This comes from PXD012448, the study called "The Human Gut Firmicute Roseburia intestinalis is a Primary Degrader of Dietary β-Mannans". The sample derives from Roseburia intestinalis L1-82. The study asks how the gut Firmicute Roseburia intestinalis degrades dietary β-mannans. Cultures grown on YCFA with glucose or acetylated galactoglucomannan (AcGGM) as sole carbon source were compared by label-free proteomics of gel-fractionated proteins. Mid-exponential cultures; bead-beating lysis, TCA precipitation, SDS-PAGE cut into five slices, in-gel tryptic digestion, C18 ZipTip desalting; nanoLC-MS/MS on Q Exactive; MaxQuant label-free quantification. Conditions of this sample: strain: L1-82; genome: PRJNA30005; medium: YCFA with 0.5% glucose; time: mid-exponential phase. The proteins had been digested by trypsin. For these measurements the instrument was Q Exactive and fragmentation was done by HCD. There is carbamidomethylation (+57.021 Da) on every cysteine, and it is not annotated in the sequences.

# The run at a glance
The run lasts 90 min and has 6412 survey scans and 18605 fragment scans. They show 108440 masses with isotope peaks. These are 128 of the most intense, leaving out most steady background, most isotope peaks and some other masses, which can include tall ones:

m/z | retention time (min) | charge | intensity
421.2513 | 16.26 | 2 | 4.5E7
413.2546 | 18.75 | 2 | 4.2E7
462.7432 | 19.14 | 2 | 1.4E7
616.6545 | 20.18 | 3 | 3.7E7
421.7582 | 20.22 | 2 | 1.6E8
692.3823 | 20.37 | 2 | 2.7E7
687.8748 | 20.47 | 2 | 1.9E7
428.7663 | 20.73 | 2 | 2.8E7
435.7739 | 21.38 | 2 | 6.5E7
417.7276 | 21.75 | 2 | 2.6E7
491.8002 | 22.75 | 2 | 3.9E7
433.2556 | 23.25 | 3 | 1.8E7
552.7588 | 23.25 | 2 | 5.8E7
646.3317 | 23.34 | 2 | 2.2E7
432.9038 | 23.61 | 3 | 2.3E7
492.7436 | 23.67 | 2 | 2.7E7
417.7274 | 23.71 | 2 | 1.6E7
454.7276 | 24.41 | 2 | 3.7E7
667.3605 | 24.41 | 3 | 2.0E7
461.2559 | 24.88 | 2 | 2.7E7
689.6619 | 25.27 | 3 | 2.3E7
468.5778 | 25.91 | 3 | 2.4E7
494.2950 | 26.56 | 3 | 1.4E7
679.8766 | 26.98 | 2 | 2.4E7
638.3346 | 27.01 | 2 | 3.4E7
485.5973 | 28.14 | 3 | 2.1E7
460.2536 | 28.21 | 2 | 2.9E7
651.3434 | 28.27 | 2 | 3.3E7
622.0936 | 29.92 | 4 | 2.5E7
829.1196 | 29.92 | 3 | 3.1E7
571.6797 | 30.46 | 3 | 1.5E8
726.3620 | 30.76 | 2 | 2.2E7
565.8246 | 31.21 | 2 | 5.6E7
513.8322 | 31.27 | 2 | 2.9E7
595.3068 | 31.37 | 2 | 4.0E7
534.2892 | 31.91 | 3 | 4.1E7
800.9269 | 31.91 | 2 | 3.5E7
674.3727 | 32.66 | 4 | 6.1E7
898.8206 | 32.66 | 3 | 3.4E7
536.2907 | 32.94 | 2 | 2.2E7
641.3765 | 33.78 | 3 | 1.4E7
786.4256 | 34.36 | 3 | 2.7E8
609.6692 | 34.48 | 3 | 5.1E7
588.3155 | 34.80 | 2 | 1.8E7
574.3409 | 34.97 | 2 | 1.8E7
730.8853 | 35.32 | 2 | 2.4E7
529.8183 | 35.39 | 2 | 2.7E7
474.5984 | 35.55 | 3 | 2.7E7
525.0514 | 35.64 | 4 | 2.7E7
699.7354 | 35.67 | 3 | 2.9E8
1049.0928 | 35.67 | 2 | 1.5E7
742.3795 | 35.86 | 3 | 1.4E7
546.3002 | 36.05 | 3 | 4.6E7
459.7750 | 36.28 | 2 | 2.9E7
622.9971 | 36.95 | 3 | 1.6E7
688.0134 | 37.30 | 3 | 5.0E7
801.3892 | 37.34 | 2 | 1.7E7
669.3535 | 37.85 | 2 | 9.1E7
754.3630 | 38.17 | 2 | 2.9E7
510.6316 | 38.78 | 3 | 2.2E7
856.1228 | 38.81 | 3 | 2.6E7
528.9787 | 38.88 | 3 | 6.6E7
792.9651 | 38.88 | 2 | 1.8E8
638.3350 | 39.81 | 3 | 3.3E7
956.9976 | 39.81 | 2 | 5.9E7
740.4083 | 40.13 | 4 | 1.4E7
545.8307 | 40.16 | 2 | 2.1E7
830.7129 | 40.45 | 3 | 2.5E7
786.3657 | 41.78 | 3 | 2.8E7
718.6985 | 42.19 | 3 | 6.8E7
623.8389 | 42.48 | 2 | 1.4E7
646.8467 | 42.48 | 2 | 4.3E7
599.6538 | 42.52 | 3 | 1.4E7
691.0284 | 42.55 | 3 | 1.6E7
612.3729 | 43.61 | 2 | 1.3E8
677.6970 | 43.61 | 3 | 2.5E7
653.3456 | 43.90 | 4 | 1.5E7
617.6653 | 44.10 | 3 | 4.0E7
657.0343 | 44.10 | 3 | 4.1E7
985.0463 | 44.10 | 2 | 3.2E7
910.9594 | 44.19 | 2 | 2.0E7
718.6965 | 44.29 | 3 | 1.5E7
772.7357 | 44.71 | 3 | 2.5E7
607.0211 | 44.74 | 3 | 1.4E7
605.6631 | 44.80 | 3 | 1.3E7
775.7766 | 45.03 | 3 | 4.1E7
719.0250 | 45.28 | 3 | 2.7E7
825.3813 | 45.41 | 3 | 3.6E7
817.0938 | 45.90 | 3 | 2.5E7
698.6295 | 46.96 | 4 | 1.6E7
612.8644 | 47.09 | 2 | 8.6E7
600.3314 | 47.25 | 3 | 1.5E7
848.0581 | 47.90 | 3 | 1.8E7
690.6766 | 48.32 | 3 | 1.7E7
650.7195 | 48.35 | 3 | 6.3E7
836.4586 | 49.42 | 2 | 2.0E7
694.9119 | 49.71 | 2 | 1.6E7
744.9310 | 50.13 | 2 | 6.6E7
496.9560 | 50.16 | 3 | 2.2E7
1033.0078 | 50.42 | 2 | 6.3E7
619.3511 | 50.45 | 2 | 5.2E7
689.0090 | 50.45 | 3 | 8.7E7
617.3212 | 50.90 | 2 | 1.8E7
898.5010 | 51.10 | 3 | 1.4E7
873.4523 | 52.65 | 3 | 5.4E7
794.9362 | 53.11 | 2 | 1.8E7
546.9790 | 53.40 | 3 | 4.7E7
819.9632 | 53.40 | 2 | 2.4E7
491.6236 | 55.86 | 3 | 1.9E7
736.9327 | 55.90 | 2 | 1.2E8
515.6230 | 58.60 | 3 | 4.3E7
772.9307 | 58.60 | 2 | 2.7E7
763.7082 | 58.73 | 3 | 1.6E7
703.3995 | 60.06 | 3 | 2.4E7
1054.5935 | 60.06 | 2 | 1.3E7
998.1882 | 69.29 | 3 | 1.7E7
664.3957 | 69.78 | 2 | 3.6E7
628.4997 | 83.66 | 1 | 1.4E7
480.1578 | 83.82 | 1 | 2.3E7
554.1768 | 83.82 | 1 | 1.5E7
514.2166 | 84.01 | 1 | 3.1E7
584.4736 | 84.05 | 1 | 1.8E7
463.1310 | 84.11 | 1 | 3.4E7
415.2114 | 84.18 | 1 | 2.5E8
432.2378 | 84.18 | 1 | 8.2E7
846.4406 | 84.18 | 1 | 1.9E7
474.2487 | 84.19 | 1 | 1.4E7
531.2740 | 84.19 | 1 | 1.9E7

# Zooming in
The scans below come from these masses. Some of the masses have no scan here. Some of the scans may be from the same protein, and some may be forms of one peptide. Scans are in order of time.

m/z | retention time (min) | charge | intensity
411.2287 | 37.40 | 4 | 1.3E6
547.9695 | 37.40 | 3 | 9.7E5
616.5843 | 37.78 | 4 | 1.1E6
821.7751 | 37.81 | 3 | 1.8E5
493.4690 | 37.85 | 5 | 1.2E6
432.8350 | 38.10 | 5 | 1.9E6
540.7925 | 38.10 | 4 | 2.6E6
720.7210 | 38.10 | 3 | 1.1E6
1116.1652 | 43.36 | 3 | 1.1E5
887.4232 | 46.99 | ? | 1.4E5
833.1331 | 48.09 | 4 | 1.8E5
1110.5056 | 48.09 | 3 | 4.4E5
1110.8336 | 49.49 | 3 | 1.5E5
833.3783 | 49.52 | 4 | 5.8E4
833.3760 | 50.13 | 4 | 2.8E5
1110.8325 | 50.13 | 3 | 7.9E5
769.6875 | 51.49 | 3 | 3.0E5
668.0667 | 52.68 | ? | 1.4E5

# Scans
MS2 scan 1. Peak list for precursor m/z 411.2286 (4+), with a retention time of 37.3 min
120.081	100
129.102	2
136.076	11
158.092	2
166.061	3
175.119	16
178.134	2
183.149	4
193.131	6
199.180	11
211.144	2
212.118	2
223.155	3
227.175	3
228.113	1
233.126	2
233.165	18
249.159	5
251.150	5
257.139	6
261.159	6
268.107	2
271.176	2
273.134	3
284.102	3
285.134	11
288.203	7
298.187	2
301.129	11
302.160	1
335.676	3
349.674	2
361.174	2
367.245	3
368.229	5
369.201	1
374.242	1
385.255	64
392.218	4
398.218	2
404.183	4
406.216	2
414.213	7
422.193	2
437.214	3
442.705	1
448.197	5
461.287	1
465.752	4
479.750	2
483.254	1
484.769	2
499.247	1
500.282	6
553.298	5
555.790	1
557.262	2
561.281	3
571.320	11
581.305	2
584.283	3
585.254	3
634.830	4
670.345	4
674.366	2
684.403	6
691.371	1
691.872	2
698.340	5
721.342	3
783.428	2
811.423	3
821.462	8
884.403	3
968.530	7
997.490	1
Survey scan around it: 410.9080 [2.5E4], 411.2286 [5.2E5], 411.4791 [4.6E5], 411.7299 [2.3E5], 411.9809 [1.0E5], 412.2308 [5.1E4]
Proposed sequence: FLLYHFHIADPIR, probability 0.99
From: DUF2961 domain-containing protein (RIL182_02966, A0AAQ2UCZ2)
Identified fragments:
  175.119 y1
  288.203 y2
  385.255 y3
  193.131 y3^2
  500.282 y4
  571.320 y5
  684.403 y6
  821.462 y7
  968.530 y8
  484.769 y8^2
  553.298 y9^2
  369.201 y9^3
  634.830 y10^2
  691.371 y11^2
  261.159 b2
  374.242 b3
  674.366 b5
  479.750 b7^2
  158.092 y1-NH3
  271.176 y2-NH3
  367.245 y3-H2O
  368.229 y3-NH3
  483.254 y4-NH3
  233.165 a2
  183.149 PI-CO internal
  199.180 LL-CO internal
  211.144 PI internal
  223.155 HI-CO internal
  227.175 LL internal
  251.150 HI internal
  257.139 HF-CO internal
  273.134 YH-CO internal
  285.134 HF internal
  301.129 YH internal
  398.218 FHI internal
  414.213 LYH internal
  422.193 HFH internal
  437.214 HIAD internal
  448.197 YHF internal
  561.281 LYHF internal
  585.254 YHFH internal
  120.081 imm(F)
  136.076 imm(Y)
  691.872 y11^2 M+1

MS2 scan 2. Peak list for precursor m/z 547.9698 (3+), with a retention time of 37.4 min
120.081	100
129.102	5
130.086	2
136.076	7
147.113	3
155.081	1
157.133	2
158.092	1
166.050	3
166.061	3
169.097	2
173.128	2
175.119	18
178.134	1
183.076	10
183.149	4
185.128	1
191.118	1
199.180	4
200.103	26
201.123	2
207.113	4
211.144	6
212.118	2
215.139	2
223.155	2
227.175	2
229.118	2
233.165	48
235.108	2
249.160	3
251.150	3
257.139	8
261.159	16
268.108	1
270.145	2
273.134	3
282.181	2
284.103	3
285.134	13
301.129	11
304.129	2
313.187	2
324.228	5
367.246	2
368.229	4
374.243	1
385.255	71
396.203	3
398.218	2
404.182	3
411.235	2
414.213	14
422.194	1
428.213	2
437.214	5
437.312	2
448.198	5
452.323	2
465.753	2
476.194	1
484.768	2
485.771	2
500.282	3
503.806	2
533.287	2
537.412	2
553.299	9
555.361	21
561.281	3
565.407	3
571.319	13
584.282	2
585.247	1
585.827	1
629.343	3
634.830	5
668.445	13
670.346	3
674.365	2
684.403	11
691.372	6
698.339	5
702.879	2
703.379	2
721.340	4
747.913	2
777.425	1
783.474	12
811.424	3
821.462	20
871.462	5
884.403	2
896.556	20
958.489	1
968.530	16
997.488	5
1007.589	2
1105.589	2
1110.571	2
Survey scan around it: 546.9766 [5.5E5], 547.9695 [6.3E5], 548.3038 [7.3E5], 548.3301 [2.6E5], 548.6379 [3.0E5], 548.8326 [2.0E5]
Same neutral mass as scan 1, in a different charge state and at about the same time. The peaks in common include scan 1's y5, y6, y7, y8, y8^2, y9^2, y10^2 and y11^2.
Proposed sequence: FLLYHFHIADPIR, probability 0.99
From: DUF2961 domain-containing protein (RIL182_02966, A0AAQ2UCZ2)
Identified fragments:
  175.119 y1
  385.255 y3
  500.282 y4
  571.319 y5
  684.403 y6
  821.462 y7
  411.235 y7^2
  968.530 y8
  484.768 y8^2
  1105.589 y9
  553.299 y9^2
  634.830 y10^2
  691.372 y11^2
  747.913 y12^2
  261.159 b2
  374.243 b3
  674.365 b5
  958.489 b7
  158.092 y1-NH3
  367.246 y3-H2O
  368.229 y3-NH3
  233.165 a2
  157.133 IA-CO internal
  183.149 PI-CO internal
  185.128 IA internal
  199.180 LL-CO internal
  211.144 PI internal
  223.155 HI-CO internal
  227.175 LL internal
  251.150 HI internal
  257.139 HF-CO internal
  273.134 YH-CO internal
  285.134 HF internal
  301.129 YH internal
  398.218 FHI internal
  414.213 LYH internal
  422.194 HFH internal
  437.214 HIAD internal
  448.198 YHF internal
  561.281 LYHF internal
  120.081 imm(F)
  136.076 imm(Y)

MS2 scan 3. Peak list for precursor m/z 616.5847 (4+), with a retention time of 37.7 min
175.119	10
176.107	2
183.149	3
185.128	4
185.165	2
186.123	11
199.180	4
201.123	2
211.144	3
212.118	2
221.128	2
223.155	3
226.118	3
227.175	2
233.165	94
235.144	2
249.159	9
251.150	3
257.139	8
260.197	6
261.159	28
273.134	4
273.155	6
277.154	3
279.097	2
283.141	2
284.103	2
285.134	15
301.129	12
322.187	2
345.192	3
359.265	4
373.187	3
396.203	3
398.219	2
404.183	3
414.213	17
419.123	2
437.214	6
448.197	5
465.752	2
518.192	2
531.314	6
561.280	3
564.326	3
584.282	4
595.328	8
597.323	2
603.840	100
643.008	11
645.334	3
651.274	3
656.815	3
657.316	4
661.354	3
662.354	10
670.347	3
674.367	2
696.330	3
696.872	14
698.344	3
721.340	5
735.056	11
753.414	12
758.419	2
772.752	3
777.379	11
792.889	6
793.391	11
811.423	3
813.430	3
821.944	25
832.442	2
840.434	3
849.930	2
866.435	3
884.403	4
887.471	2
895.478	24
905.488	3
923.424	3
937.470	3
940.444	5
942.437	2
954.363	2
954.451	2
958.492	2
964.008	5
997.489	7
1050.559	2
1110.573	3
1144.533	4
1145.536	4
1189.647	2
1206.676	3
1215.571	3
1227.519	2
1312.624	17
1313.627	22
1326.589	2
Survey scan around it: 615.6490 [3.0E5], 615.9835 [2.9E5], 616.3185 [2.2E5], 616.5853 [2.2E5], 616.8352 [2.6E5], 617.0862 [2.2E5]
Against scan 2, the neutral mass is about 821.42 Da heavier. Shared peaks include scan 2's b2, b5, b7 and y1. Shifted by that mass, divided by the ion's charge: scan 2's y3 to 1206.676 (y9 here), y7^2 to 821.944 (y13^2 here), y8^2 to 895.478 (y14^2 here), y9^2 to 964.008 (y15^2 here).
Proposed sequence: FLLYHFHIADPIRFENKFR, probability 0.99
From: DUF2961 domain-containing protein (RIL182_02966, A0AAQ2UCZ2)
Identified fragments:
  175.119 y1
  322.187 y2
  564.326 y4
  840.434 y6
  1206.676 y9
  603.840 y9^2
  661.354 y10^2
  696.872 y11^2
  753.414 y12^2
  821.944 y13^2
  895.478 y14^2
  597.323 y14^3
  964.008 y15^2
  643.008 y15^3
  735.056 y17^3
  772.752 y18^3
  261.159 b2
  674.367 b5
  958.492 b7
  1189.647 y9-NH3
  595.328 y9-NH3^2
  813.430 y13-NH3^2
  233.165 a2
  183.149 PI-CO internal
  185.128 IA internal
  199.180 LL-CO internal
  211.144 PI internal
  223.155 HI-CO internal
  227.175 LL internal
  249.159 LY-CO internal
  251.150 HI internal
  257.139 HF-CO internal
  273.134 YH-CO internal
  277.154 LY internal
  285.134 HF internal
  301.129 YH internal
  398.219 FHI internal
  414.213 LYH internal
  437.214 HIAD internal
  448.197 YHF internal
  561.280 LYHF internal

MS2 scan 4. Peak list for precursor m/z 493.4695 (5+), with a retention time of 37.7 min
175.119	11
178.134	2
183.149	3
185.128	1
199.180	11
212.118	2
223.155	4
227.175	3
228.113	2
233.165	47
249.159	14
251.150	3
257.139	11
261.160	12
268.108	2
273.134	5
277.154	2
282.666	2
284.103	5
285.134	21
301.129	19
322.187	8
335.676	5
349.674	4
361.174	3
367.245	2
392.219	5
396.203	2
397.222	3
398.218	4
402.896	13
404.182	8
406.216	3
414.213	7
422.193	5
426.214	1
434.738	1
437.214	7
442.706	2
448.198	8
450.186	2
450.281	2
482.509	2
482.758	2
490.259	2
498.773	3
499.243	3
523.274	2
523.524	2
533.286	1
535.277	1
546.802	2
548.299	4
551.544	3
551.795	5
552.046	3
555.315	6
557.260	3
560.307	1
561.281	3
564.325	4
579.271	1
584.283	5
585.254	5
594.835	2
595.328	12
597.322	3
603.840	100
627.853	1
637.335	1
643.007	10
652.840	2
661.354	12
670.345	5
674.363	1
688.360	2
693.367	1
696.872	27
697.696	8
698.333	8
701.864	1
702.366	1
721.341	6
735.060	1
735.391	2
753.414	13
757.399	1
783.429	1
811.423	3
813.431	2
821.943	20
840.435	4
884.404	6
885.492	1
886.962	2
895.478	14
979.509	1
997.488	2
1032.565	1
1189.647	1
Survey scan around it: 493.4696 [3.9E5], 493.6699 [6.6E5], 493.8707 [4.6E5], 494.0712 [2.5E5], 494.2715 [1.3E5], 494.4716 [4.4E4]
The same neutral mass as scan 3, at another charge and at about the same time. The peaks in common include that scan's y10^2, y11^2, y12^2, y13^2, y14^2, y14^3, y15^3 and y17^3.
Proposed sequence: FLLYHFHIADPIRFENKFR, probability 0.99
From: DUF2961 domain-containing protein (RIL182_02966, A0AAQ2UCZ2)
Identified fragments:
  175.119 y1
  322.187 y2
  450.281 y3
  564.325 y4
  282.666 y4^2
  693.367 y5
  840.435 y6
  498.773 y7^2
  555.315 y8^2
  603.840 y9^2
  402.896 y9^3
  661.354 y10^2
  696.872 y11^2
  753.414 y12^2
  821.943 y13^2
  548.299 y13^3
  895.478 y14^2
  597.322 y14^3
  643.007 y15^3
  735.060 y17^3
  261.160 b2
  674.363 b5
  979.509 y7-NH3
  490.259 y7-NH3^2
  546.802 y8-NH3^2
  1189.647 y9-NH3
  594.835 y9-H2O^2
  595.328 y9-NH3^2
  652.840 y10-NH3^2
  688.360 y11-NH3^2
  813.431 y13-NH3^2
  886.962 y14-NH3^2
  233.165 a2
  185.128 IA internal
  199.180 LL-CO internal
  223.155 HI-CO internal
  227.175 LL internal
  249.159 LY-CO internal
  251.150 HI internal
  257.139 HF-CO internal
  273.134 YH-CO internal
  277.154 LY internal
  285.134 HF internal
  301.129 YH internal
  367.245 PIR internal
  398.218 FHI internal
  414.213 LYH internal
  422.193 HFH internal
  437.214 HIAD internal
  448.198 YHF internal
  535.277 HFHI internal
  561.281 LYHF internal
  585.254 YHFH internal
  757.399 PIRFEN internal
  735.391 y17^3 M+1

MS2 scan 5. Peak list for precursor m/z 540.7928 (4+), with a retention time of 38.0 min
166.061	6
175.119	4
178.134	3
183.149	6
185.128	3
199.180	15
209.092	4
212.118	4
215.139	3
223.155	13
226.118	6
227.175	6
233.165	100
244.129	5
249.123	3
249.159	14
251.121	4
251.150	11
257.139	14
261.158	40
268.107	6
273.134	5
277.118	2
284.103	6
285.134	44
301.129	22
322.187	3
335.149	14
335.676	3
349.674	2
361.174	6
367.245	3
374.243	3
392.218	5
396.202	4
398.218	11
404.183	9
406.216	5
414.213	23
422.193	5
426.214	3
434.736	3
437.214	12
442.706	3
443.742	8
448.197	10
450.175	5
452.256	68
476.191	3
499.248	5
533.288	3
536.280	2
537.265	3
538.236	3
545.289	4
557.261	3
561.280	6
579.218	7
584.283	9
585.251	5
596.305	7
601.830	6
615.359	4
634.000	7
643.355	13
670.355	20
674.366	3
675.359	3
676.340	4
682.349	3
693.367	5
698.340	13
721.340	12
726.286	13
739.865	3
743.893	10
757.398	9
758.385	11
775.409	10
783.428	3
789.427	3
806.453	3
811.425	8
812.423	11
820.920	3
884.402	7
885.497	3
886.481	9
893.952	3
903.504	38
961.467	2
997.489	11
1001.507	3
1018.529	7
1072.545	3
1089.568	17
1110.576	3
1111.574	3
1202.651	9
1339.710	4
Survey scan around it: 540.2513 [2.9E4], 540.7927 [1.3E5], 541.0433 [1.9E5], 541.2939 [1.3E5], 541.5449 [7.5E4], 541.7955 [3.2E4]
Relative to scan 3, the neutral mass is about 303.17 Da lighter. Shared peaks include that scan's b2 and b5. Moved by the same mass, divided by the ion's charge: scan 3's y6 to 537.265 (y4 here), y9 to 903.504 (y7 here), y9^2 to 452.256 (y7^2 here), y11^2 to 545.289 (y9^2 here), y12^2 to 601.830 (y10^2 here).
Proposed sequence: FLLYHFHIADPIRFENK, probability 0.99
From: DUF2961 domain-containing protein (RIL182_02966, A0AAQ2UCZ2)
Identified fragments:
  537.265 y4
  693.367 y5
  806.453 y6
  903.504 y7
  452.256 y7^2
  1018.529 y8
  1089.568 y9
  545.289 y9^2
  1202.651 y10
  601.830 y10^2
  1339.710 y11
  670.355 y11^2
  743.893 y12^2
  812.423 y13^2
  893.952 y14^2
  596.305 y14^3
  261.158 b2
  374.243 b3
  674.366 b5
  634.000 b15^3
  244.129 y2-NH3
  675.359 y5-H2O
  676.340 y5-NH3
  789.427 y6-NH3
  885.497 y7-H2O
  886.481 y7-NH3
  443.742 y7-NH3^2
  1001.507 y8-NH3
  1072.545 y9-NH3
  233.165 a2
  185.128 IA internal
  199.180 LL-CO internal
  223.155 HI-CO internal
  227.175 LL internal
  249.123 FE-CO internal
  251.150 HI internal
  257.139 HF-CO internal
  273.134 YH-CO internal
  277.118 FE internal
  285.134 HF internal
  301.129 YH internal
  322.187 HIA internal
  367.245 PIR internal
  398.218 FHI internal
  414.213 LYH internal
  422.193 HFH internal
  437.214 HIAD internal
  448.197 YHF internal
  561.280 LYHF internal
  643.355 PIRFE internal
  757.398 PIRFEN internal

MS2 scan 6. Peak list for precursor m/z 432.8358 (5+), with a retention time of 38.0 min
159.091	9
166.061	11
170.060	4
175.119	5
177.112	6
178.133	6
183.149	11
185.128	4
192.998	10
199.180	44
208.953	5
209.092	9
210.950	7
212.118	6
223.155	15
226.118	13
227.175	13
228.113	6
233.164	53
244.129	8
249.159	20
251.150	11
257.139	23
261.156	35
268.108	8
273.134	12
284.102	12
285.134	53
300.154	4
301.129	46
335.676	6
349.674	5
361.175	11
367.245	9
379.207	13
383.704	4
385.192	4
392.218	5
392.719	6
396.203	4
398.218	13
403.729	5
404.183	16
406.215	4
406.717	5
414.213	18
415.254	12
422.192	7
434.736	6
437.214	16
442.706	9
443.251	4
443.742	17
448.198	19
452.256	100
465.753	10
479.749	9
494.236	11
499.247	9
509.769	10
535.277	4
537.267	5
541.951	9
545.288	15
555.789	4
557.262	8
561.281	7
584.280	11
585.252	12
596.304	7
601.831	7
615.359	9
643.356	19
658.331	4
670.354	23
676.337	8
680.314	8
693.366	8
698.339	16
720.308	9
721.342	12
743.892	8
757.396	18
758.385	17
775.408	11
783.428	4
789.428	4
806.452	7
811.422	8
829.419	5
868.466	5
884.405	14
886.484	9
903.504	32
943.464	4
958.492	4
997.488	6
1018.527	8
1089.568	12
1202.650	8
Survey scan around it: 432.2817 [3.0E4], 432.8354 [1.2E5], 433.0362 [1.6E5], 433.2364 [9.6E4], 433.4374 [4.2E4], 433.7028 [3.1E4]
The same neutral mass as scan 5, in a different charge state and at about the same time. Shared peaks include that scan's y8, y9, y9^2, y10, y10^2, y11^2, y12^2 and y14^3.
Proposed sequence: FLLYHFHIADPIRFENK, probability 0.99
From: DUF2961 domain-containing protein (RIL182_02966, A0AAQ2UCZ2)
Identified fragments:
  537.267 y4
  693.366 y5
  806.452 y6
  403.729 y6^2
  903.504 y7
  452.256 y7^2
  1018.527 y8
  509.769 y8^2
  1089.568 y9
  545.288 y9^2
  1202.650 y10
  601.831 y10^2
  670.354 y11^2
  743.892 y12^2
  541.951 y13^3
  596.304 y14^3
  261.156 b2
  958.492 b7
  479.749 b7^2
  244.129 y2-NH3
  676.337 y5-NH3
  789.428 y6-NH3
  886.484 y7-NH3
  443.251 y7-H2O^2
  443.742 y7-NH3^2
  233.164 a2
  300.154 IAD internal
  367.245 PIR internal
  398.218 FHI internal
  414.213 LYH internal
  422.192 HFH internal
  437.214 HIAD internal
  448.198 YHF internal
  535.277 HFHI internal
  561.281 LYHF internal
  585.252 YHFH internal
  643.356 PIRFE internal
  757.396 PIRFEN internal

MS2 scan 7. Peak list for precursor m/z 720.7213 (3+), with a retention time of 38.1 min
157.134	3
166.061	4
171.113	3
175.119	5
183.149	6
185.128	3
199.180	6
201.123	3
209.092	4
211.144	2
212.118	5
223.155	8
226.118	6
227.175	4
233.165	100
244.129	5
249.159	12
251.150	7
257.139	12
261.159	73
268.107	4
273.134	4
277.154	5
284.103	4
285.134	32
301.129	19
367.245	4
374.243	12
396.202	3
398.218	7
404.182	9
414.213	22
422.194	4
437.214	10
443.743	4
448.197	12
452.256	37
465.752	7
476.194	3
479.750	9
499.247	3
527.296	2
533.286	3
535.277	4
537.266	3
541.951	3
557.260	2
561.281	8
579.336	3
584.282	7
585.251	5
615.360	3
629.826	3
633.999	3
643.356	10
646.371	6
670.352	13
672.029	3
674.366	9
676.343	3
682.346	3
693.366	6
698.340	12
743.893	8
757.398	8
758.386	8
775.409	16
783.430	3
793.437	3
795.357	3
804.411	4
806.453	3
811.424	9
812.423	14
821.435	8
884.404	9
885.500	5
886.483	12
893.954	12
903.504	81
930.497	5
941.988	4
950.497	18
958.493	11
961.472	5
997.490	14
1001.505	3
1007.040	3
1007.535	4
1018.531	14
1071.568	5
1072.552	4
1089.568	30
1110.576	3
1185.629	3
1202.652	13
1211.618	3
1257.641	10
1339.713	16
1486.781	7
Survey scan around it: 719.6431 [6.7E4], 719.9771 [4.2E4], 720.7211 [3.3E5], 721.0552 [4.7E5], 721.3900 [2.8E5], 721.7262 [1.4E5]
Same neutral mass as scan 5, in a different charge state and at about the same time. Recurring here: scan 5's y8, y9, y10, y11, y11^2, y12^2, y13^2 and y14^2.
Proposed sequence: FLLYHFHIADPIRFENK, probability 0.99
From: DUF2961 domain-containing protein (RIL182_02966, A0AAQ2UCZ2)
Identified fragments:
  537.266 y4
  693.366 y5
  806.453 y6
  903.504 y7
  452.256 y7^2
  1018.531 y8
  1089.568 y9
  1202.652 y10
  1339.713 y11
  670.352 y11^2
  1486.781 y12
  743.893 y12^2
  812.423 y13^2
  893.954 y14^2
  633.999 y15^3
  1007.040 y16^2
  261.159 b2
  374.243 b3
  674.366 b5
  821.435 b6
  958.493 b7
  479.750 b7^2
  1071.568 b8
  1257.641 b10
  950.497 b15^2
  244.129 y2-NH3
  676.343 y5-NH3
  885.500 y7-H2O
  886.483 y7-NH3
  443.743 y7-NH3^2
  1001.505 y8-NH3
  1185.629 y10-NH3
  941.988 b15-NH3^2
  233.165 a2
  646.371 a5
  793.437 a6
  930.497 a7
  157.134 IA-CO internal
  183.149 PI-CO internal
  185.128 IA internal
  199.180 LL-CO internal
  211.144 PI internal
  223.155 HI-CO internal
  227.175 LL internal
  249.159 LY-CO internal
  251.150 HI internal
  257.139 HF-CO internal
  273.134 YH-CO internal
  277.154 LY internal
  285.134 HF internal
  301.129 YH internal
  367.245 PIR internal
  398.218 FHI internal
  414.213 LYH internal
  422.194 HFH internal
  437.214 HIAD internal
  448.197 YHF internal
  527.296 LLYH internal
  535.277 HFHI internal
  561.281 LYHF internal
  643.356 PIRFE internal
  757.398 PIRFEN internal
  1007.535 y16^2 M+1

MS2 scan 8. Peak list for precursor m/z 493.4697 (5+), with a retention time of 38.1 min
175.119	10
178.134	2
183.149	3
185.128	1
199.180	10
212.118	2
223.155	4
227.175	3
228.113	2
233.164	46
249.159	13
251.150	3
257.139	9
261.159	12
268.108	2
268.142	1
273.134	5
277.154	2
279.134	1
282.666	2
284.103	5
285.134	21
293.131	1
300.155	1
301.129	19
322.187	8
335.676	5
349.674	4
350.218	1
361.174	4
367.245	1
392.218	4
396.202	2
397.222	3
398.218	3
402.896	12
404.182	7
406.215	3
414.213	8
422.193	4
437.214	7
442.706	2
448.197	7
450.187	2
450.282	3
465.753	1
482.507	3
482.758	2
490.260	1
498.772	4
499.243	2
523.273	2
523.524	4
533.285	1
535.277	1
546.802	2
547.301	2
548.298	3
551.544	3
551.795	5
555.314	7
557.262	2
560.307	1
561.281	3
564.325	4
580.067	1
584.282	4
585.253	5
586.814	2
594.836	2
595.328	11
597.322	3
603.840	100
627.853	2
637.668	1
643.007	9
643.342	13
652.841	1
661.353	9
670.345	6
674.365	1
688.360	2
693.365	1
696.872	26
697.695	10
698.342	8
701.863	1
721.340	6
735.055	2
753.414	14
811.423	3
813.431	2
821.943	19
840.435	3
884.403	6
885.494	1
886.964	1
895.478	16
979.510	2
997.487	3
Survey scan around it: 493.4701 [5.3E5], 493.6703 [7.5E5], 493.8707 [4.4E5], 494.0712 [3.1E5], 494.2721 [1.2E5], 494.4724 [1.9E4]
The same precursor as scan 4 and at about the same time. The peaks in common include that scan's y11^2, y12^2, y13^2, y13^3, y14^2, y14^3, y15^3 and y17^3.
Proposed sequence: FLLYHFHIADPIRFENKFR, probability 0.99
From: DUF2961 domain-containing protein (RIL182_02966, A0AAQ2UCZ2)
Identified fragments:
  175.119 y1
  322.187 y2
  450.282 y3
  564.325 y4
  282.666 y4^2
  693.365 y5
  840.435 y6
  498.772 y7^2
  555.314 y8^2
  603.840 y9^2
  402.896 y9^3
  661.353 y10^2
  696.872 y11^2
  753.414 y12^2
  821.943 y13^2
  548.298 y13^3
  895.478 y14^2
  597.322 y14^3
  643.007 y15^3
  735.055 y17^3
  261.159 b2
  674.365 b5
  547.301 y4-NH3
  979.510 y7-NH3
  490.260 y7-NH3^2
  546.802 y8-NH3^2
  594.836 y9-H2O^2
  595.328 y9-NH3^2
  652.841 y10-NH3^2
  688.360 y11-NH3^2
  813.431 y13-NH3^2
  886.964 y14-NH3^2
  233.164 a2
  185.128 IA internal
  199.180 LL-CO internal
  223.155 HI-CO internal
  227.175 LL internal
  249.159 LY-CO internal
  251.150 HI internal
  257.139 HF-CO internal
  273.134 YH-CO internal
  277.154 LY internal
  285.134 HF internal
  300.155 IAD internal
  301.129 YH internal
  367.245 PIR internal
  398.218 FHI internal
  414.213 LYH internal
  422.193 HFH internal
  437.214 HIAD internal
  448.197 YHF internal
  535.277 HFHI internal
  561.281 LYHF internal
  585.253 YHFH internal
  643.342 y15^3 M+1

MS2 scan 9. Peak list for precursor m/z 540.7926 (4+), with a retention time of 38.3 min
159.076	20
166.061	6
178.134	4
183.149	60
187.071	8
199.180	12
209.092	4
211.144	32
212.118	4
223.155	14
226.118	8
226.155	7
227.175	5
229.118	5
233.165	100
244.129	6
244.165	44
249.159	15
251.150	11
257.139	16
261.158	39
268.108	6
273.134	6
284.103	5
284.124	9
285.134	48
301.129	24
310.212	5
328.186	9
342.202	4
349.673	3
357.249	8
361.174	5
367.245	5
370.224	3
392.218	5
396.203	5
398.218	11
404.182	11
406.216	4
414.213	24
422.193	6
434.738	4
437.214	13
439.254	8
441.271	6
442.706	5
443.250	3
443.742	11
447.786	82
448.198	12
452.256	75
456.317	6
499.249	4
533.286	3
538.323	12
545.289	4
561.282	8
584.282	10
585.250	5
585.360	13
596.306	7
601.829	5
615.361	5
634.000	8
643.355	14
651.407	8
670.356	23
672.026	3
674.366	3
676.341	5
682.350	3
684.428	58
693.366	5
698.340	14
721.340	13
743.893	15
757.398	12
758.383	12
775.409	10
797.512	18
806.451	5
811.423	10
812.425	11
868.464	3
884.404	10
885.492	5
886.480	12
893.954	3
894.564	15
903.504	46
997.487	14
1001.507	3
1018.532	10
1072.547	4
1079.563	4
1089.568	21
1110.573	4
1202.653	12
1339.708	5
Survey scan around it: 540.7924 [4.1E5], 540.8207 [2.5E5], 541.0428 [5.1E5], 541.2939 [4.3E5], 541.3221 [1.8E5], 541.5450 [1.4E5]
Same neutral mass as scan 7, in a different charge state and at about the same time. Recurring here: scan 7's y8, y9, y10, y11, y11^2, y12^2, y13^2 and y14^2.
Proposed sequence: FLLYHFHIADPIRFENK, probability 0.99
From: DUF2961 domain-containing protein (RIL182_02966, A0AAQ2UCZ2)
Identified fragments:
  693.366 y5
  806.451 y6
  903.504 y7
  452.256 y7^2
  1018.532 y8
  1089.568 y9
  545.289 y9^2
  1202.653 y10
  601.829 y10^2
  1339.708 y11
  670.356 y11^2
  743.893 y12^2
  812.425 y13^2
  893.954 y14^2
  596.306 y14^3
  261.158 b2
  674.366 b5
  634.000 b15^3
  244.129 y2-NH3
  676.341 y5-NH3
  885.492 y7-H2O
  886.480 y7-NH3
  443.250 y7-H2O^2
  443.742 y7-NH3^2
  1001.507 y8-NH3
  1072.547 y9-NH3
  233.165 a2
  284.124 ADP internal
  367.245 PIR internal
  398.218 FHI internal
  414.213 LYH internal
  422.193 HFH internal
  437.214 HIAD internal
  448.198 YHF internal
  561.282 LYHF internal
  643.355 PIRFE internal
  757.398 PIRFEN internal

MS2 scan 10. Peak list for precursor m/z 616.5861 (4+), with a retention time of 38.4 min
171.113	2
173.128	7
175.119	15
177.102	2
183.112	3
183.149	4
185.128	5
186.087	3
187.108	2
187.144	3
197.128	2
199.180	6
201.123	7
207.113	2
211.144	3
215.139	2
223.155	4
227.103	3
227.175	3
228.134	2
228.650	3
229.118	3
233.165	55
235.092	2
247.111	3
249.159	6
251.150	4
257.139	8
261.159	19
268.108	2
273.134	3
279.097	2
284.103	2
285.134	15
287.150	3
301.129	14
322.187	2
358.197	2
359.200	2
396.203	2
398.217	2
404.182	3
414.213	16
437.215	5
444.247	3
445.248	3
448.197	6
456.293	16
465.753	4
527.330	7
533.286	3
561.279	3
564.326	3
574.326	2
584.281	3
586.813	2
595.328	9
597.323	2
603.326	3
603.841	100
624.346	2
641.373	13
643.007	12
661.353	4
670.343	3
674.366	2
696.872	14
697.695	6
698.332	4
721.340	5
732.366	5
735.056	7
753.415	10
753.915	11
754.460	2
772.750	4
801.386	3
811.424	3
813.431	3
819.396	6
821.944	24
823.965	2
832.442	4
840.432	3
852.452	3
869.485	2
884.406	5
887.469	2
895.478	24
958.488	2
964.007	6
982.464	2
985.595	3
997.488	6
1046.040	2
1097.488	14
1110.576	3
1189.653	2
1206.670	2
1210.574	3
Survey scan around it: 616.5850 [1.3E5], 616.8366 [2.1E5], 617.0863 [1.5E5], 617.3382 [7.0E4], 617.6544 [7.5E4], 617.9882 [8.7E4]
Same neutral mass as scan 8, at another charge and at about the same time. Shared peaks include scan 8's y10^2, y11^2, y12^2, y13^2, y14^2, y14^3, y15^3 and y17^3.
Proposed sequence: FLLYHFHIADPIRFENKFR, probability 0.99
From: DUF2961 domain-containing protein (RIL182_02966, A0AAQ2UCZ2)
Identified fragments:
  175.119 y1
  322.187 y2
  564.326 y4
  840.432 y6
  1206.670 y9
  603.841 y9^2
  661.353 y10^2
  696.872 y11^2
  753.415 y12^2
  821.944 y13^2
  895.478 y14^2
  597.323 y14^3
  964.007 y15^2
  643.007 y15^3
  735.056 y17^3
  772.750 y18^3
  261.159 b2
  674.366 b5
  958.488 b7
  1189.653 y9-NH3
  595.328 y9-NH3^2
  813.431 y13-NH3^2
  233.165 a2
  183.149 PI-CO internal
  185.128 IA internal
  199.180 LL-CO internal
  211.144 PI internal
  223.155 HI-CO internal
  227.175 LL internal
  251.150 HI internal
  257.139 HF-CO internal
  273.134 YH-CO internal
  285.134 HF internal
  301.129 YH internal
  398.217 FHI internal
  414.213 LYH internal
  437.215 HIAD internal
  448.197 YHF internal
  561.279 LYHF internal
  753.915 y12^2 M+1

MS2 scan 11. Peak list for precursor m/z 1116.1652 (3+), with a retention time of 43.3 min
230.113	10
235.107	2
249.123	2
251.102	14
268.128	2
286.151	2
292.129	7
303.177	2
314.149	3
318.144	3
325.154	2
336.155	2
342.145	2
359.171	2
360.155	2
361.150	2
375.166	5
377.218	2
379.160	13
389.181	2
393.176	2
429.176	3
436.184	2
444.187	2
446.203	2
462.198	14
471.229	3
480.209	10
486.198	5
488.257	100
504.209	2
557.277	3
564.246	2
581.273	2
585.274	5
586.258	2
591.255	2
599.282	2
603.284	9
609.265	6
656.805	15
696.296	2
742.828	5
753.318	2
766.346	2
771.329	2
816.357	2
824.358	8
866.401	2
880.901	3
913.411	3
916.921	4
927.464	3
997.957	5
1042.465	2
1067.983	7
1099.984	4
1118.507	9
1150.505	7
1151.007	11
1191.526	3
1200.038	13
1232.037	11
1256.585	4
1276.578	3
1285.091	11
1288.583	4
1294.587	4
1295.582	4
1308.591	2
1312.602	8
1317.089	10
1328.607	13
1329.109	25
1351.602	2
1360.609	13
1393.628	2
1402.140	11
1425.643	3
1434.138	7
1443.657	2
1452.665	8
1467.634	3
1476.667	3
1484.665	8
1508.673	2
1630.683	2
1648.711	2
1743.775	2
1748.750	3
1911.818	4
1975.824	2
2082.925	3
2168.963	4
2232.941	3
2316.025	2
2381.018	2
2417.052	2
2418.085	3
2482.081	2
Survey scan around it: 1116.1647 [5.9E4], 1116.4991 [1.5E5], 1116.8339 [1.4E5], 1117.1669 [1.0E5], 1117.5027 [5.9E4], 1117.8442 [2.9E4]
Proposed sequence: SYQTFSGLYTGM[+15.9949]YAIYGDNREFYN[+0.9840]GQQR, probability 0.99
From: DUF2961 domain-containing protein (RIL182_02966, A0AAQ2UCZ2)
Identified fragments:
  303.177 y2
  488.257 y4
  603.284 y5
  766.346 y6
  913.411 y7
  1042.465 y8
  1312.602 y10
  656.805 y10^2
  742.828 y12^2
  824.358 y13^2
  880.901 y14^2
  997.957 y16^2
  1099.984 y18^2
  1150.505 y19^2
  1232.037 y20^2
  1288.583 y21^2
  1317.089 y22^2
  1360.609 y23^2
  1434.138 y24^2
  251.102 b2
  379.160 b3
  480.209 b4
  771.329 b7
  286.151 y2-NH3
  471.229 y4-NH3
  586.258 y5-NH3
  375.166 y6-NH3^2
  1294.587 y10-H2O
  1295.582 y10-NH3
  1467.634 y12-NH3
  1630.683 y13-NH3
  1743.775 y14-NH3
  1067.983 y18-CH4SO^2
  1118.507 y19-CH4SO^2
  1200.038 y20-CH4SO^2
  1256.585 y21-CH4SO^2
  1285.091 y22-CH4SO^2
  1328.607 y23-CH4SO^2
  1351.602 y23-H2O^2
  1402.140 y24-CH4SO^2
  361.150 b3-H2O
  462.198 b4-H2O
  609.265 b5-H2O
  696.296 b6-H2O
  753.318 b7-H2O
  866.401 b8-H2O
  2417.052 b21-NH3
  230.113 QT internal
  235.107 FS internal
  249.123 TF internal
  292.129 YQ internal
  318.144 TFS-H2O internal
  336.155 TFS internal
  393.176 YQT internal
  429.176 N[+0.9840]GQQ internal
  1151.007 y19^2 M+1
  1329.109 y23-CH4SO^2 M+1

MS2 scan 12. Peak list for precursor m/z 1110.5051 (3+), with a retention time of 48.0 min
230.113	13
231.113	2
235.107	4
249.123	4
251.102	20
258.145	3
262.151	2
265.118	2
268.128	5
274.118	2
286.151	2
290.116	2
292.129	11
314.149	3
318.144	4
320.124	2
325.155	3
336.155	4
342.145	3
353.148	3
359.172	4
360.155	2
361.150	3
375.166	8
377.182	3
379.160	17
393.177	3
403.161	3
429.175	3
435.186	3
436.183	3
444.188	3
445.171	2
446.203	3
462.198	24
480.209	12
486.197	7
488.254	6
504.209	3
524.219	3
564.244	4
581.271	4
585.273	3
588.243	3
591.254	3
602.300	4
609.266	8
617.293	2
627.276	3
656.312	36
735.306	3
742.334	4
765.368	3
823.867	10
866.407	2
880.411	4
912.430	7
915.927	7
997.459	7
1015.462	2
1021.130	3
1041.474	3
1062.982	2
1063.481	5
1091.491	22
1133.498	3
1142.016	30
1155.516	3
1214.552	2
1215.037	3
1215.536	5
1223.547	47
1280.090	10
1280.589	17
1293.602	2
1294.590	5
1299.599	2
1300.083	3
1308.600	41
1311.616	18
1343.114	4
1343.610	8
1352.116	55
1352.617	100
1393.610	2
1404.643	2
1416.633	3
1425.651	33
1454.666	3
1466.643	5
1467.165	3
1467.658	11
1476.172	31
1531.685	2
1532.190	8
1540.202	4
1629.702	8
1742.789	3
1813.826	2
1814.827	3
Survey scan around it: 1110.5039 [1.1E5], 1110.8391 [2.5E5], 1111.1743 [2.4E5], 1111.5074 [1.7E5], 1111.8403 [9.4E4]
Relative to scan 11, the neutral mass is about 16.98 Da lighter. The peaks in common include that scan's b2, b3, b4 and y4. Moved by the same mass, divided by the ion's charge: that scan's y18^2 to 1091.491, y19^2 to 1142.016, y20^2 to 1223.547, y21^2 to 1280.090, y22^2 to 1308.600.
Proposed sequence: SYQTFSGLYTGMYAIYGDNREFYNGQQR, probability 0.99
From: DUF2961 domain-containing protein (RIL182_02966, A0AAQ2UCZ2)
Identified fragments:
  488.254 y4
  602.300 y5
  765.368 y6
  912.430 y7
  1041.474 y8
  1311.616 y10
  656.312 y10^2
  742.334 y12^2
  823.867 y13^2
  880.411 y14^2
  915.927 y15^2
  997.459 y16^2
  1062.982 y17^2
  1091.491 y18^2
  1142.016 y19^2
  1223.547 y20^2
  1280.090 y21^2
  1308.600 y22^2
  1352.116 y23^2
  1425.651 y24^2
  1476.172 y25^2
  1540.202 y26^2
  251.102 b2
  379.160 b3
  480.209 b4
  627.276 b5
  286.151 y2-NH3
  585.273 y5-NH3
  1293.602 y10-H2O
  1294.590 y10-NH3
  1466.643 y12-NH3
  1629.702 y13-NH3
  1742.789 y14-NH3
  1813.826 y15-NH3
  1133.498 y19-NH3^2
  1214.552 y20-H2O^2
  1215.037 y20-NH3^2
  1299.599 y22-H2O^2
  1300.083 y22-NH3^2
  1343.114 y23-H2O^2
  1343.610 y23-NH3^2
  1416.633 y24-H2O^2
  1467.165 y25-H2O^2
  1467.658 y25-NH3^2
  1531.685 y26-NH3^2
  361.150 b3-H2O
  462.198 b4-H2O
  609.266 b5-H2O
  866.407 b8-H2O
  230.113 QT internal
  231.113 TF-H2O internal
  235.107 FS internal
  249.123 TF internal
  258.145 SGL internal
  265.118 YT internal
  290.116 TGM internal
  292.129 YQ internal
  318.144 TFS-H2O internal
  336.155 TFS internal
  359.172 QTF-H2O internal
  375.166 YQT-H2O internal
  377.182 QTF internal
  393.177 YQT internal
  1063.481 y17^2 M+1
  1215.536 y20-NH3^2 M+1
  1280.589 y21^2 M+1
  1352.617 y23^2 M+1
  1814.827 y15-NH3 M+1

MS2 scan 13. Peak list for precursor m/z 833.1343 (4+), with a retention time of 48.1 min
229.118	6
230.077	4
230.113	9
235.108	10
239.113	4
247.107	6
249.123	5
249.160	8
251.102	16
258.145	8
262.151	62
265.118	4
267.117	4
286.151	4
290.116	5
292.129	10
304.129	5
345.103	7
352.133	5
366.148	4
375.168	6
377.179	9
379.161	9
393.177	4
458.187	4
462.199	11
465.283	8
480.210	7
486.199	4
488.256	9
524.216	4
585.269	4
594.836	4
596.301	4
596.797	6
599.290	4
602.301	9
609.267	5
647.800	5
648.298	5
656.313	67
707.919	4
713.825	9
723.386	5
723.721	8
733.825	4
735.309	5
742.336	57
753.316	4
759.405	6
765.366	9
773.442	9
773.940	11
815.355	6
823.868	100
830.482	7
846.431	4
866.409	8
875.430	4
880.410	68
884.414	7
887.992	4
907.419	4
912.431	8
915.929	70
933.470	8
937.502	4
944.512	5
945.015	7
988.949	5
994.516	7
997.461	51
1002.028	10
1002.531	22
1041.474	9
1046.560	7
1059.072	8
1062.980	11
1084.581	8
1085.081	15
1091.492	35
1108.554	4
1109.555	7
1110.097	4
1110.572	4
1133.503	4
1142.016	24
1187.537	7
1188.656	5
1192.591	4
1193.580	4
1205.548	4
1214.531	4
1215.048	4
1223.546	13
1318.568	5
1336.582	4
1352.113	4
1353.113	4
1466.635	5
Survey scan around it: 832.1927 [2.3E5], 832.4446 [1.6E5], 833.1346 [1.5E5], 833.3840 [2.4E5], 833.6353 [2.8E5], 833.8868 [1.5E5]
The same neutral mass as scan 12, in a different charge state and at about the same time. Recurring here: that scan's y14^2, y15^2, y16^2, y17^2, y18^2, y19^2, y20^2 and y23^2.
Proposed sequence: SYQTFSGLYTGMYAIYGDNREFYNGQQR, probability 0.99
From: DUF2961 domain-containing protein (RIL182_02966, A0AAQ2UCZ2)
Identified fragments:
  488.256 y4
  602.301 y5
  765.366 y6
  912.431 y7
  1041.474 y8
  599.290 y9^2
  656.313 y10^2
  713.825 y11^2
  742.336 y12^2
  823.868 y13^2
  880.410 y14^2
  915.929 y15^2
  997.461 y16^2
  1062.980 y17^2
  1091.492 y18^2
  1142.016 y19^2
  1223.546 y20^2
  1352.113 y23^2
  251.102 b2
  379.161 b3
  480.210 b4
  884.414 b8
  1205.548 b11
  1336.582 b12
  286.151 y2-NH3
  585.269 y5-NH3
  647.800 y10-NH3^2
  1466.635 y12-NH3
  733.825 y12-NH3^2
  815.355 y13-NH3^2
  907.419 y15-NH3^2
  988.949 y16-NH3^2
  1133.503 y19-NH3^2
  1214.531 y20-H2O^2
  462.199 b4-H2O
  609.267 b5-H2O
  753.316 b7-H2O
  866.409 b8-H2O
  1187.537 b11-H2O
  1318.568 b12-H2O
  230.077 DN internal
  230.113 QT internal
  235.108 FS internal
  247.107 YT-H2O internal
  249.123 TF internal
  258.145 SGL internal
  265.118 YT internal
  290.116 TGM internal
  292.129 YQ internal
  352.133 GMY internal
  366.148 MYA internal
  375.168 YQT-H2O internal
  377.179 QTF internal
  393.177 YQT internal
  648.298 y10-NH3^2 M+1

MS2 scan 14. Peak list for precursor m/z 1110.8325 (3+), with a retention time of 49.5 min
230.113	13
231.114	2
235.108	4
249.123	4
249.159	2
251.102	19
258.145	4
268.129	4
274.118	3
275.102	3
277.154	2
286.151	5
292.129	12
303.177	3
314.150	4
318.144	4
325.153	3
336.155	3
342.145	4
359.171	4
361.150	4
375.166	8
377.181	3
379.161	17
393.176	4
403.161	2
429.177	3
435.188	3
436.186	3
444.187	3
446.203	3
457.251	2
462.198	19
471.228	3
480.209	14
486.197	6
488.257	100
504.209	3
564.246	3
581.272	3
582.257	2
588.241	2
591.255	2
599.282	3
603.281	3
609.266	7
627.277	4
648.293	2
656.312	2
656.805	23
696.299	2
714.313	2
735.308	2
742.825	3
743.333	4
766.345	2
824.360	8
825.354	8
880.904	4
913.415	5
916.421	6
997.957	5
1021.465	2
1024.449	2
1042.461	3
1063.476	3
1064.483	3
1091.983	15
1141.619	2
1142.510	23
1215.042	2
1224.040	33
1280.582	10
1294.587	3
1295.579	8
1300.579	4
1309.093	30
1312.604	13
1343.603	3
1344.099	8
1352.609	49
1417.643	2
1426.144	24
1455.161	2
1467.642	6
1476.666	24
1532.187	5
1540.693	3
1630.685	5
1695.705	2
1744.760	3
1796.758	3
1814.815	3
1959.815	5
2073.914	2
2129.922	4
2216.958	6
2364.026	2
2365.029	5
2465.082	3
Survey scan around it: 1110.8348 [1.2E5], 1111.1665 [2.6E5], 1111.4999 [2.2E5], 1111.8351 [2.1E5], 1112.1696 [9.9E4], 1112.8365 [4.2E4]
Compared with scan 13, this peptide measures about 0.97 Da heavier. Shared peaks include scan 13's b2, b3, b4 and y4. Shifted by that mass, divided by the ion's charge: scan 13's y5 to 603.281, y6 to 766.345, y7 to 913.415, y8 to 1042.461, y10^2 to 656.805.
Proposed sequence: SYQTFSGLYTGMYAIYGDNREFYN[+0.9840]GQQR, probability 0.99
From: DUF2961 domain-containing protein (RIL182_02966, A0AAQ2UCZ2)
Identified fragments:
  303.177 y2
  488.257 y4
  603.281 y5
  766.345 y6
  913.415 y7
  1042.461 y8
  1312.604 y10
  656.805 y10^2
  742.825 y12^2
  824.360 y13^2
  880.904 y14^2
  916.421 y15^2
  997.957 y16^2
  1063.476 y17^2
  1091.983 y18^2
  1142.510 y19^2
  1224.040 y20^2
  1280.582 y21^2
  1309.093 y22^2
  1352.609 y23^2
  1426.144 y24^2
  1476.666 y25^2
  1540.693 y26^2
  251.102 b2
  379.161 b3
  480.209 b4
  627.277 b5
  714.313 b6
  286.151 y2-NH3
  471.228 y4-NH3
  375.166 y6-NH3^2
  1024.449 y8-H2O
  1294.587 y10-H2O
  1295.579 y10-NH3
  648.293 y10-NH3^2
  1630.685 y13-NH3
  1814.815 y15-NH3
  1215.042 y20-H2O^2
  1300.579 y22-NH3^2
  1343.603 y23-H2O^2
  1344.099 y23-NH3^2
  1532.187 y26-NH3^2
  361.150 b3-H2O
  462.198 b4-H2O
  609.266 b5-H2O
  696.299 b6-H2O
  599.282 a5
  230.113 QT internal
  231.114 TF-H2O internal
  235.108 FS internal
  249.123 TF internal
  249.159 LY-CO internal
  258.145 SGL internal
  277.154 LY internal
  292.129 YQ internal
  318.144 TFS-H2O internal
  336.155 TFS internal
  359.171 QTF-H2O internal
  377.181 QTF internal
  393.176 YQT internal
  743.333 y12^2 M+1

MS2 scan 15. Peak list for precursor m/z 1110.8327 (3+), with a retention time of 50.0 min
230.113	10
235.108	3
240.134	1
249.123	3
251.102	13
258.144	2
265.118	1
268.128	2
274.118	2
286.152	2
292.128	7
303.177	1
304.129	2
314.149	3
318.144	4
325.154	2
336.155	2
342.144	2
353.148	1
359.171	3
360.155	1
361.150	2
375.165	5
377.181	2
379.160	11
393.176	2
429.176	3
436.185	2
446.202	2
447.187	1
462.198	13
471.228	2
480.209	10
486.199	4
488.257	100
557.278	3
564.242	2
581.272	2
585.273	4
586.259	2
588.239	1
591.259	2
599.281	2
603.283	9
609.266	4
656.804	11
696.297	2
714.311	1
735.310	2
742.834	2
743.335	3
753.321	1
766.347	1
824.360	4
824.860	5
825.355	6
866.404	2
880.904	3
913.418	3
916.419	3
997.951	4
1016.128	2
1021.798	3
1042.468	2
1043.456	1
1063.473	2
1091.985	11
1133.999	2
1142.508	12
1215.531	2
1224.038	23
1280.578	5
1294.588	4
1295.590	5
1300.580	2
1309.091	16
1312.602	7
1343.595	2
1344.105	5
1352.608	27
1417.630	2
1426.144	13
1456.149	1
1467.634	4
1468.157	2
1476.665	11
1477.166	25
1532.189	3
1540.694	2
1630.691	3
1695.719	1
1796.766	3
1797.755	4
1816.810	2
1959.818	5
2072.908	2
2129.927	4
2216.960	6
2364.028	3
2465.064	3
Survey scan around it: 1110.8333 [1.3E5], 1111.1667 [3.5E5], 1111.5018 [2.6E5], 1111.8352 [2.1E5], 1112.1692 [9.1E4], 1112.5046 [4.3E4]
Same precursor as scan 14. Recurring here: that scan's y19^2, y20^2, y21^2, y22^2, y23^2, y24^2, y25^2 and y26^2.
Proposed sequence: SYQTFSGLYTGMYAIYGDNREFYN[+0.9840]GQQR, probability 0.99
From: DUF2961 domain-containing protein (RIL182_02966, A0AAQ2UCZ2)
Identified fragments:
  303.177 y2
  488.257 y4
  603.283 y5
  766.347 y6
  913.418 y7
  1312.602 y10
  656.804 y10^2
  742.834 y12^2
  824.360 y13^2
  880.904 y14^2
  916.419 y15^2
  997.951 y16^2
  1063.473 y17^2
  1091.985 y18^2
  1142.508 y19^2
  1224.038 y20^2
  1280.578 y21^2
  1309.091 y22^2
  1352.608 y23^2
  1426.144 y24^2
  1476.665 y25^2
  1540.694 y26^2
  251.102 b2
  379.160 b3
  480.209 b4
  714.311 b6
  286.152 y2-NH3
  471.228 y4-NH3
  586.259 y5-NH3
  375.165 y6-NH3^2
  1294.588 y10-H2O
  1467.634 y12-NH3
  1630.691 y13-NH3
  1133.999 y19-NH3^2
  1215.531 y20-NH3^2
  1300.580 y22-NH3^2
  1343.595 y23-H2O^2
  1344.105 y23-NH3^2
  1417.630 y24-NH3^2
  1468.157 y25-NH3^2
  1532.189 y26-NH3^2
  361.150 b3-H2O
  462.198 b4-H2O
  609.266 b5-H2O
  696.297 b6-H2O
  753.321 b7-H2O
  866.404 b8-H2O
  230.113 QT internal
  235.108 FS internal
  240.134 SGL-H2O internal
  249.123 TF internal
  258.144 SGL internal
  265.118 YT internal
  292.128 YQ internal
  318.144 TFS-H2O internal
  336.155 TFS internal
  359.171 QTF-H2O internal
  377.181 QTF internal
  393.176 YQT internal
  429.176 N[+0.9840]GQQ internal
  743.335 y12^2 M+1
  824.860 y13^2 M+1
  825.355 y13^2 M+2
  1295.590 y10-H2O M+1
  1477.166 y25^2 M+1

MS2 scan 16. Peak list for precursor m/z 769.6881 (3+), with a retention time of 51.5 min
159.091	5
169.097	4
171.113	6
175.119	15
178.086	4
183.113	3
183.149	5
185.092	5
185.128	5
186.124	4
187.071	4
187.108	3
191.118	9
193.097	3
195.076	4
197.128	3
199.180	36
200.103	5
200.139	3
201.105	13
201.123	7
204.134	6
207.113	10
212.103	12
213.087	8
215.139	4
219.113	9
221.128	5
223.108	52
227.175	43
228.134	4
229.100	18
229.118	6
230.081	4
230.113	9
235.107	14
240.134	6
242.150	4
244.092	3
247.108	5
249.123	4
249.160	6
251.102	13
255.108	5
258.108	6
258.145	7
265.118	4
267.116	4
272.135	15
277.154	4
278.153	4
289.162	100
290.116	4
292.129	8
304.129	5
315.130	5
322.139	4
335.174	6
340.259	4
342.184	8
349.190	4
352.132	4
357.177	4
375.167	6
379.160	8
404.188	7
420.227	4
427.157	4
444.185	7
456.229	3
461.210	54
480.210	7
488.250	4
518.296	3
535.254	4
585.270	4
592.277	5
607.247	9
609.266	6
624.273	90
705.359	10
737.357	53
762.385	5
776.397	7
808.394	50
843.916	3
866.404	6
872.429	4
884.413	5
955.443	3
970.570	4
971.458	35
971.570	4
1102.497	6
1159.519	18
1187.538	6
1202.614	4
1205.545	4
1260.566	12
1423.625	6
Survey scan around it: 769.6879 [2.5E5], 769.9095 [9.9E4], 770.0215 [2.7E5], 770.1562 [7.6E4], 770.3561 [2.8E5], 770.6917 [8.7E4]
Compared with scan 12, the neutral mass is about 1022.45 Da lighter. Recurring here: scan 12's b2, b3 and b4. Shifted by that mass: scan 12's y10 to 289.162 (y2 here).
Proposed sequence: SYQTFSGLYTGMYAIYGDNR, probability 0.99
From: DUF2961 domain-containing protein (RIL182_02966, A0AAQ2UCZ2)
Identified fragments:
  175.119 y1
  289.162 y2
  404.188 y3
  461.210 y4
  624.273 y5
  737.357 y6
  808.394 y7
  971.458 y8
  1102.497 y9
  1159.519 y10
  1260.566 y11
  1423.625 y12
  251.102 b2
  379.160 b3
  480.210 b4
  884.413 b8
  1205.545 b11
  272.135 y2-NH3
  444.185 y4-NH3
  607.247 y5-NH3
  304.129 y5-NH3^2
  609.266 b5-H2O
  866.404 b8-H2O
  1187.538 b11-H2O
  223.108 a2
  171.113 GL internal
  185.128 AI internal
  207.113 FS-CO internal
  212.103 QT-H2O internal
  221.128 TF-CO internal
  230.113 QT internal
  235.107 FS internal
  240.134 SGL-H2O internal
  247.108 YT-H2O internal
  249.123 TF internal
  249.160 LY-CO internal
  258.145 SGL internal
  265.118 YT internal
  277.154 LY internal
  290.116 TGM internal
  292.129 YQ internal
  322.139 YTG internal
  352.132 GMY internal

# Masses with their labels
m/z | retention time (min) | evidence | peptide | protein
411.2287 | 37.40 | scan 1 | FLLYHFHIADPIR | DUF2961 domain-containing protein (A0AAQ2UCZ2)
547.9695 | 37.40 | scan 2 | FLLYHFHIADPIR | DUF2961 domain-containing protein (A0AAQ2UCZ2)
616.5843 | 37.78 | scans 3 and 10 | FLLYHFHIADPIRFENKFR | DUF2961 domain-containing protein (A0AAQ2UCZ2)
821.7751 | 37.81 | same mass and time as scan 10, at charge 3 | FLLYHFHIADPIRFENKFR | DUF2961 domain-containing protein (A0AAQ2UCZ2)
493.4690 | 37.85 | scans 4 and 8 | FLLYHFHIADPIRFENKFR | DUF2961 domain-containing protein (A0AAQ2UCZ2)
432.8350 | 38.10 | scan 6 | FLLYHFHIADPIRFENK | DUF2961 domain-containing protein (A0AAQ2UCZ2)
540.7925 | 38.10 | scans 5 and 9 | FLLYHFHIADPIRFENK | DUF2961 domain-containing protein (A0AAQ2UCZ2)
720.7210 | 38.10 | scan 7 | FLLYHFHIADPIRFENK | DUF2961 domain-containing protein (A0AAQ2UCZ2)
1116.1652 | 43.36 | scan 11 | SYQTFSGLYTGM[+15.9949]YAIYGDNREFYN[+0.9840]GQQR | DUF2961 domain-containing protein (A0AAQ2UCZ2)
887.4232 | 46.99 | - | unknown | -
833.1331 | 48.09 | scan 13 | SYQTFSGLYTGMYAIYGDNREFYNGQQR | DUF2961 domain-containing protein (A0AAQ2UCZ2)
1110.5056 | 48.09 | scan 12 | SYQTFSGLYTGMYAIYGDNREFYNGQQR | DUF2961 domain-containing protein (A0AAQ2UCZ2)
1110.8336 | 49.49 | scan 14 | SYQTFSGLYTGMYAIYGDNREFYN[+0.9840]GQQR | DUF2961 domain-containing protein (A0AAQ2UCZ2)
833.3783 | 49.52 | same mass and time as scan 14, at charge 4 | SYQTFSGLYTGMYAIYGDNREFYN[+0.9840]GQQR | DUF2961 domain-containing protein (A0AAQ2UCZ2)
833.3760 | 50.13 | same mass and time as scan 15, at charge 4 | SYQTFSGLYTGMYAIYGDNREFYN[+0.9840]GQQR | DUF2961 domain-containing protein (A0AAQ2UCZ2)
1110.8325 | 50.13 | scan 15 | SYQTFSGLYTGMYAIYGDNREFYN[+0.9840]GQQR | DUF2961 domain-containing protein (A0AAQ2UCZ2)
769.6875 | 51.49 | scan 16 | SYQTFSGLYTGMYAIYGDNR | DUF2961 domain-containing protein (A0AAQ2UCZ2)
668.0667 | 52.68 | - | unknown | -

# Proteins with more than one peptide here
- Scans 1, 2, 3, 4, 5, 6, 7, 8, 9, 10, 11, 12, 13, 14, 15 and 16: 5 peptides of DUF2961 domain-containing protein (RIL182_02966, A0AAQ2UCZ2). These scans cover residues 253-299 of its 342 residues.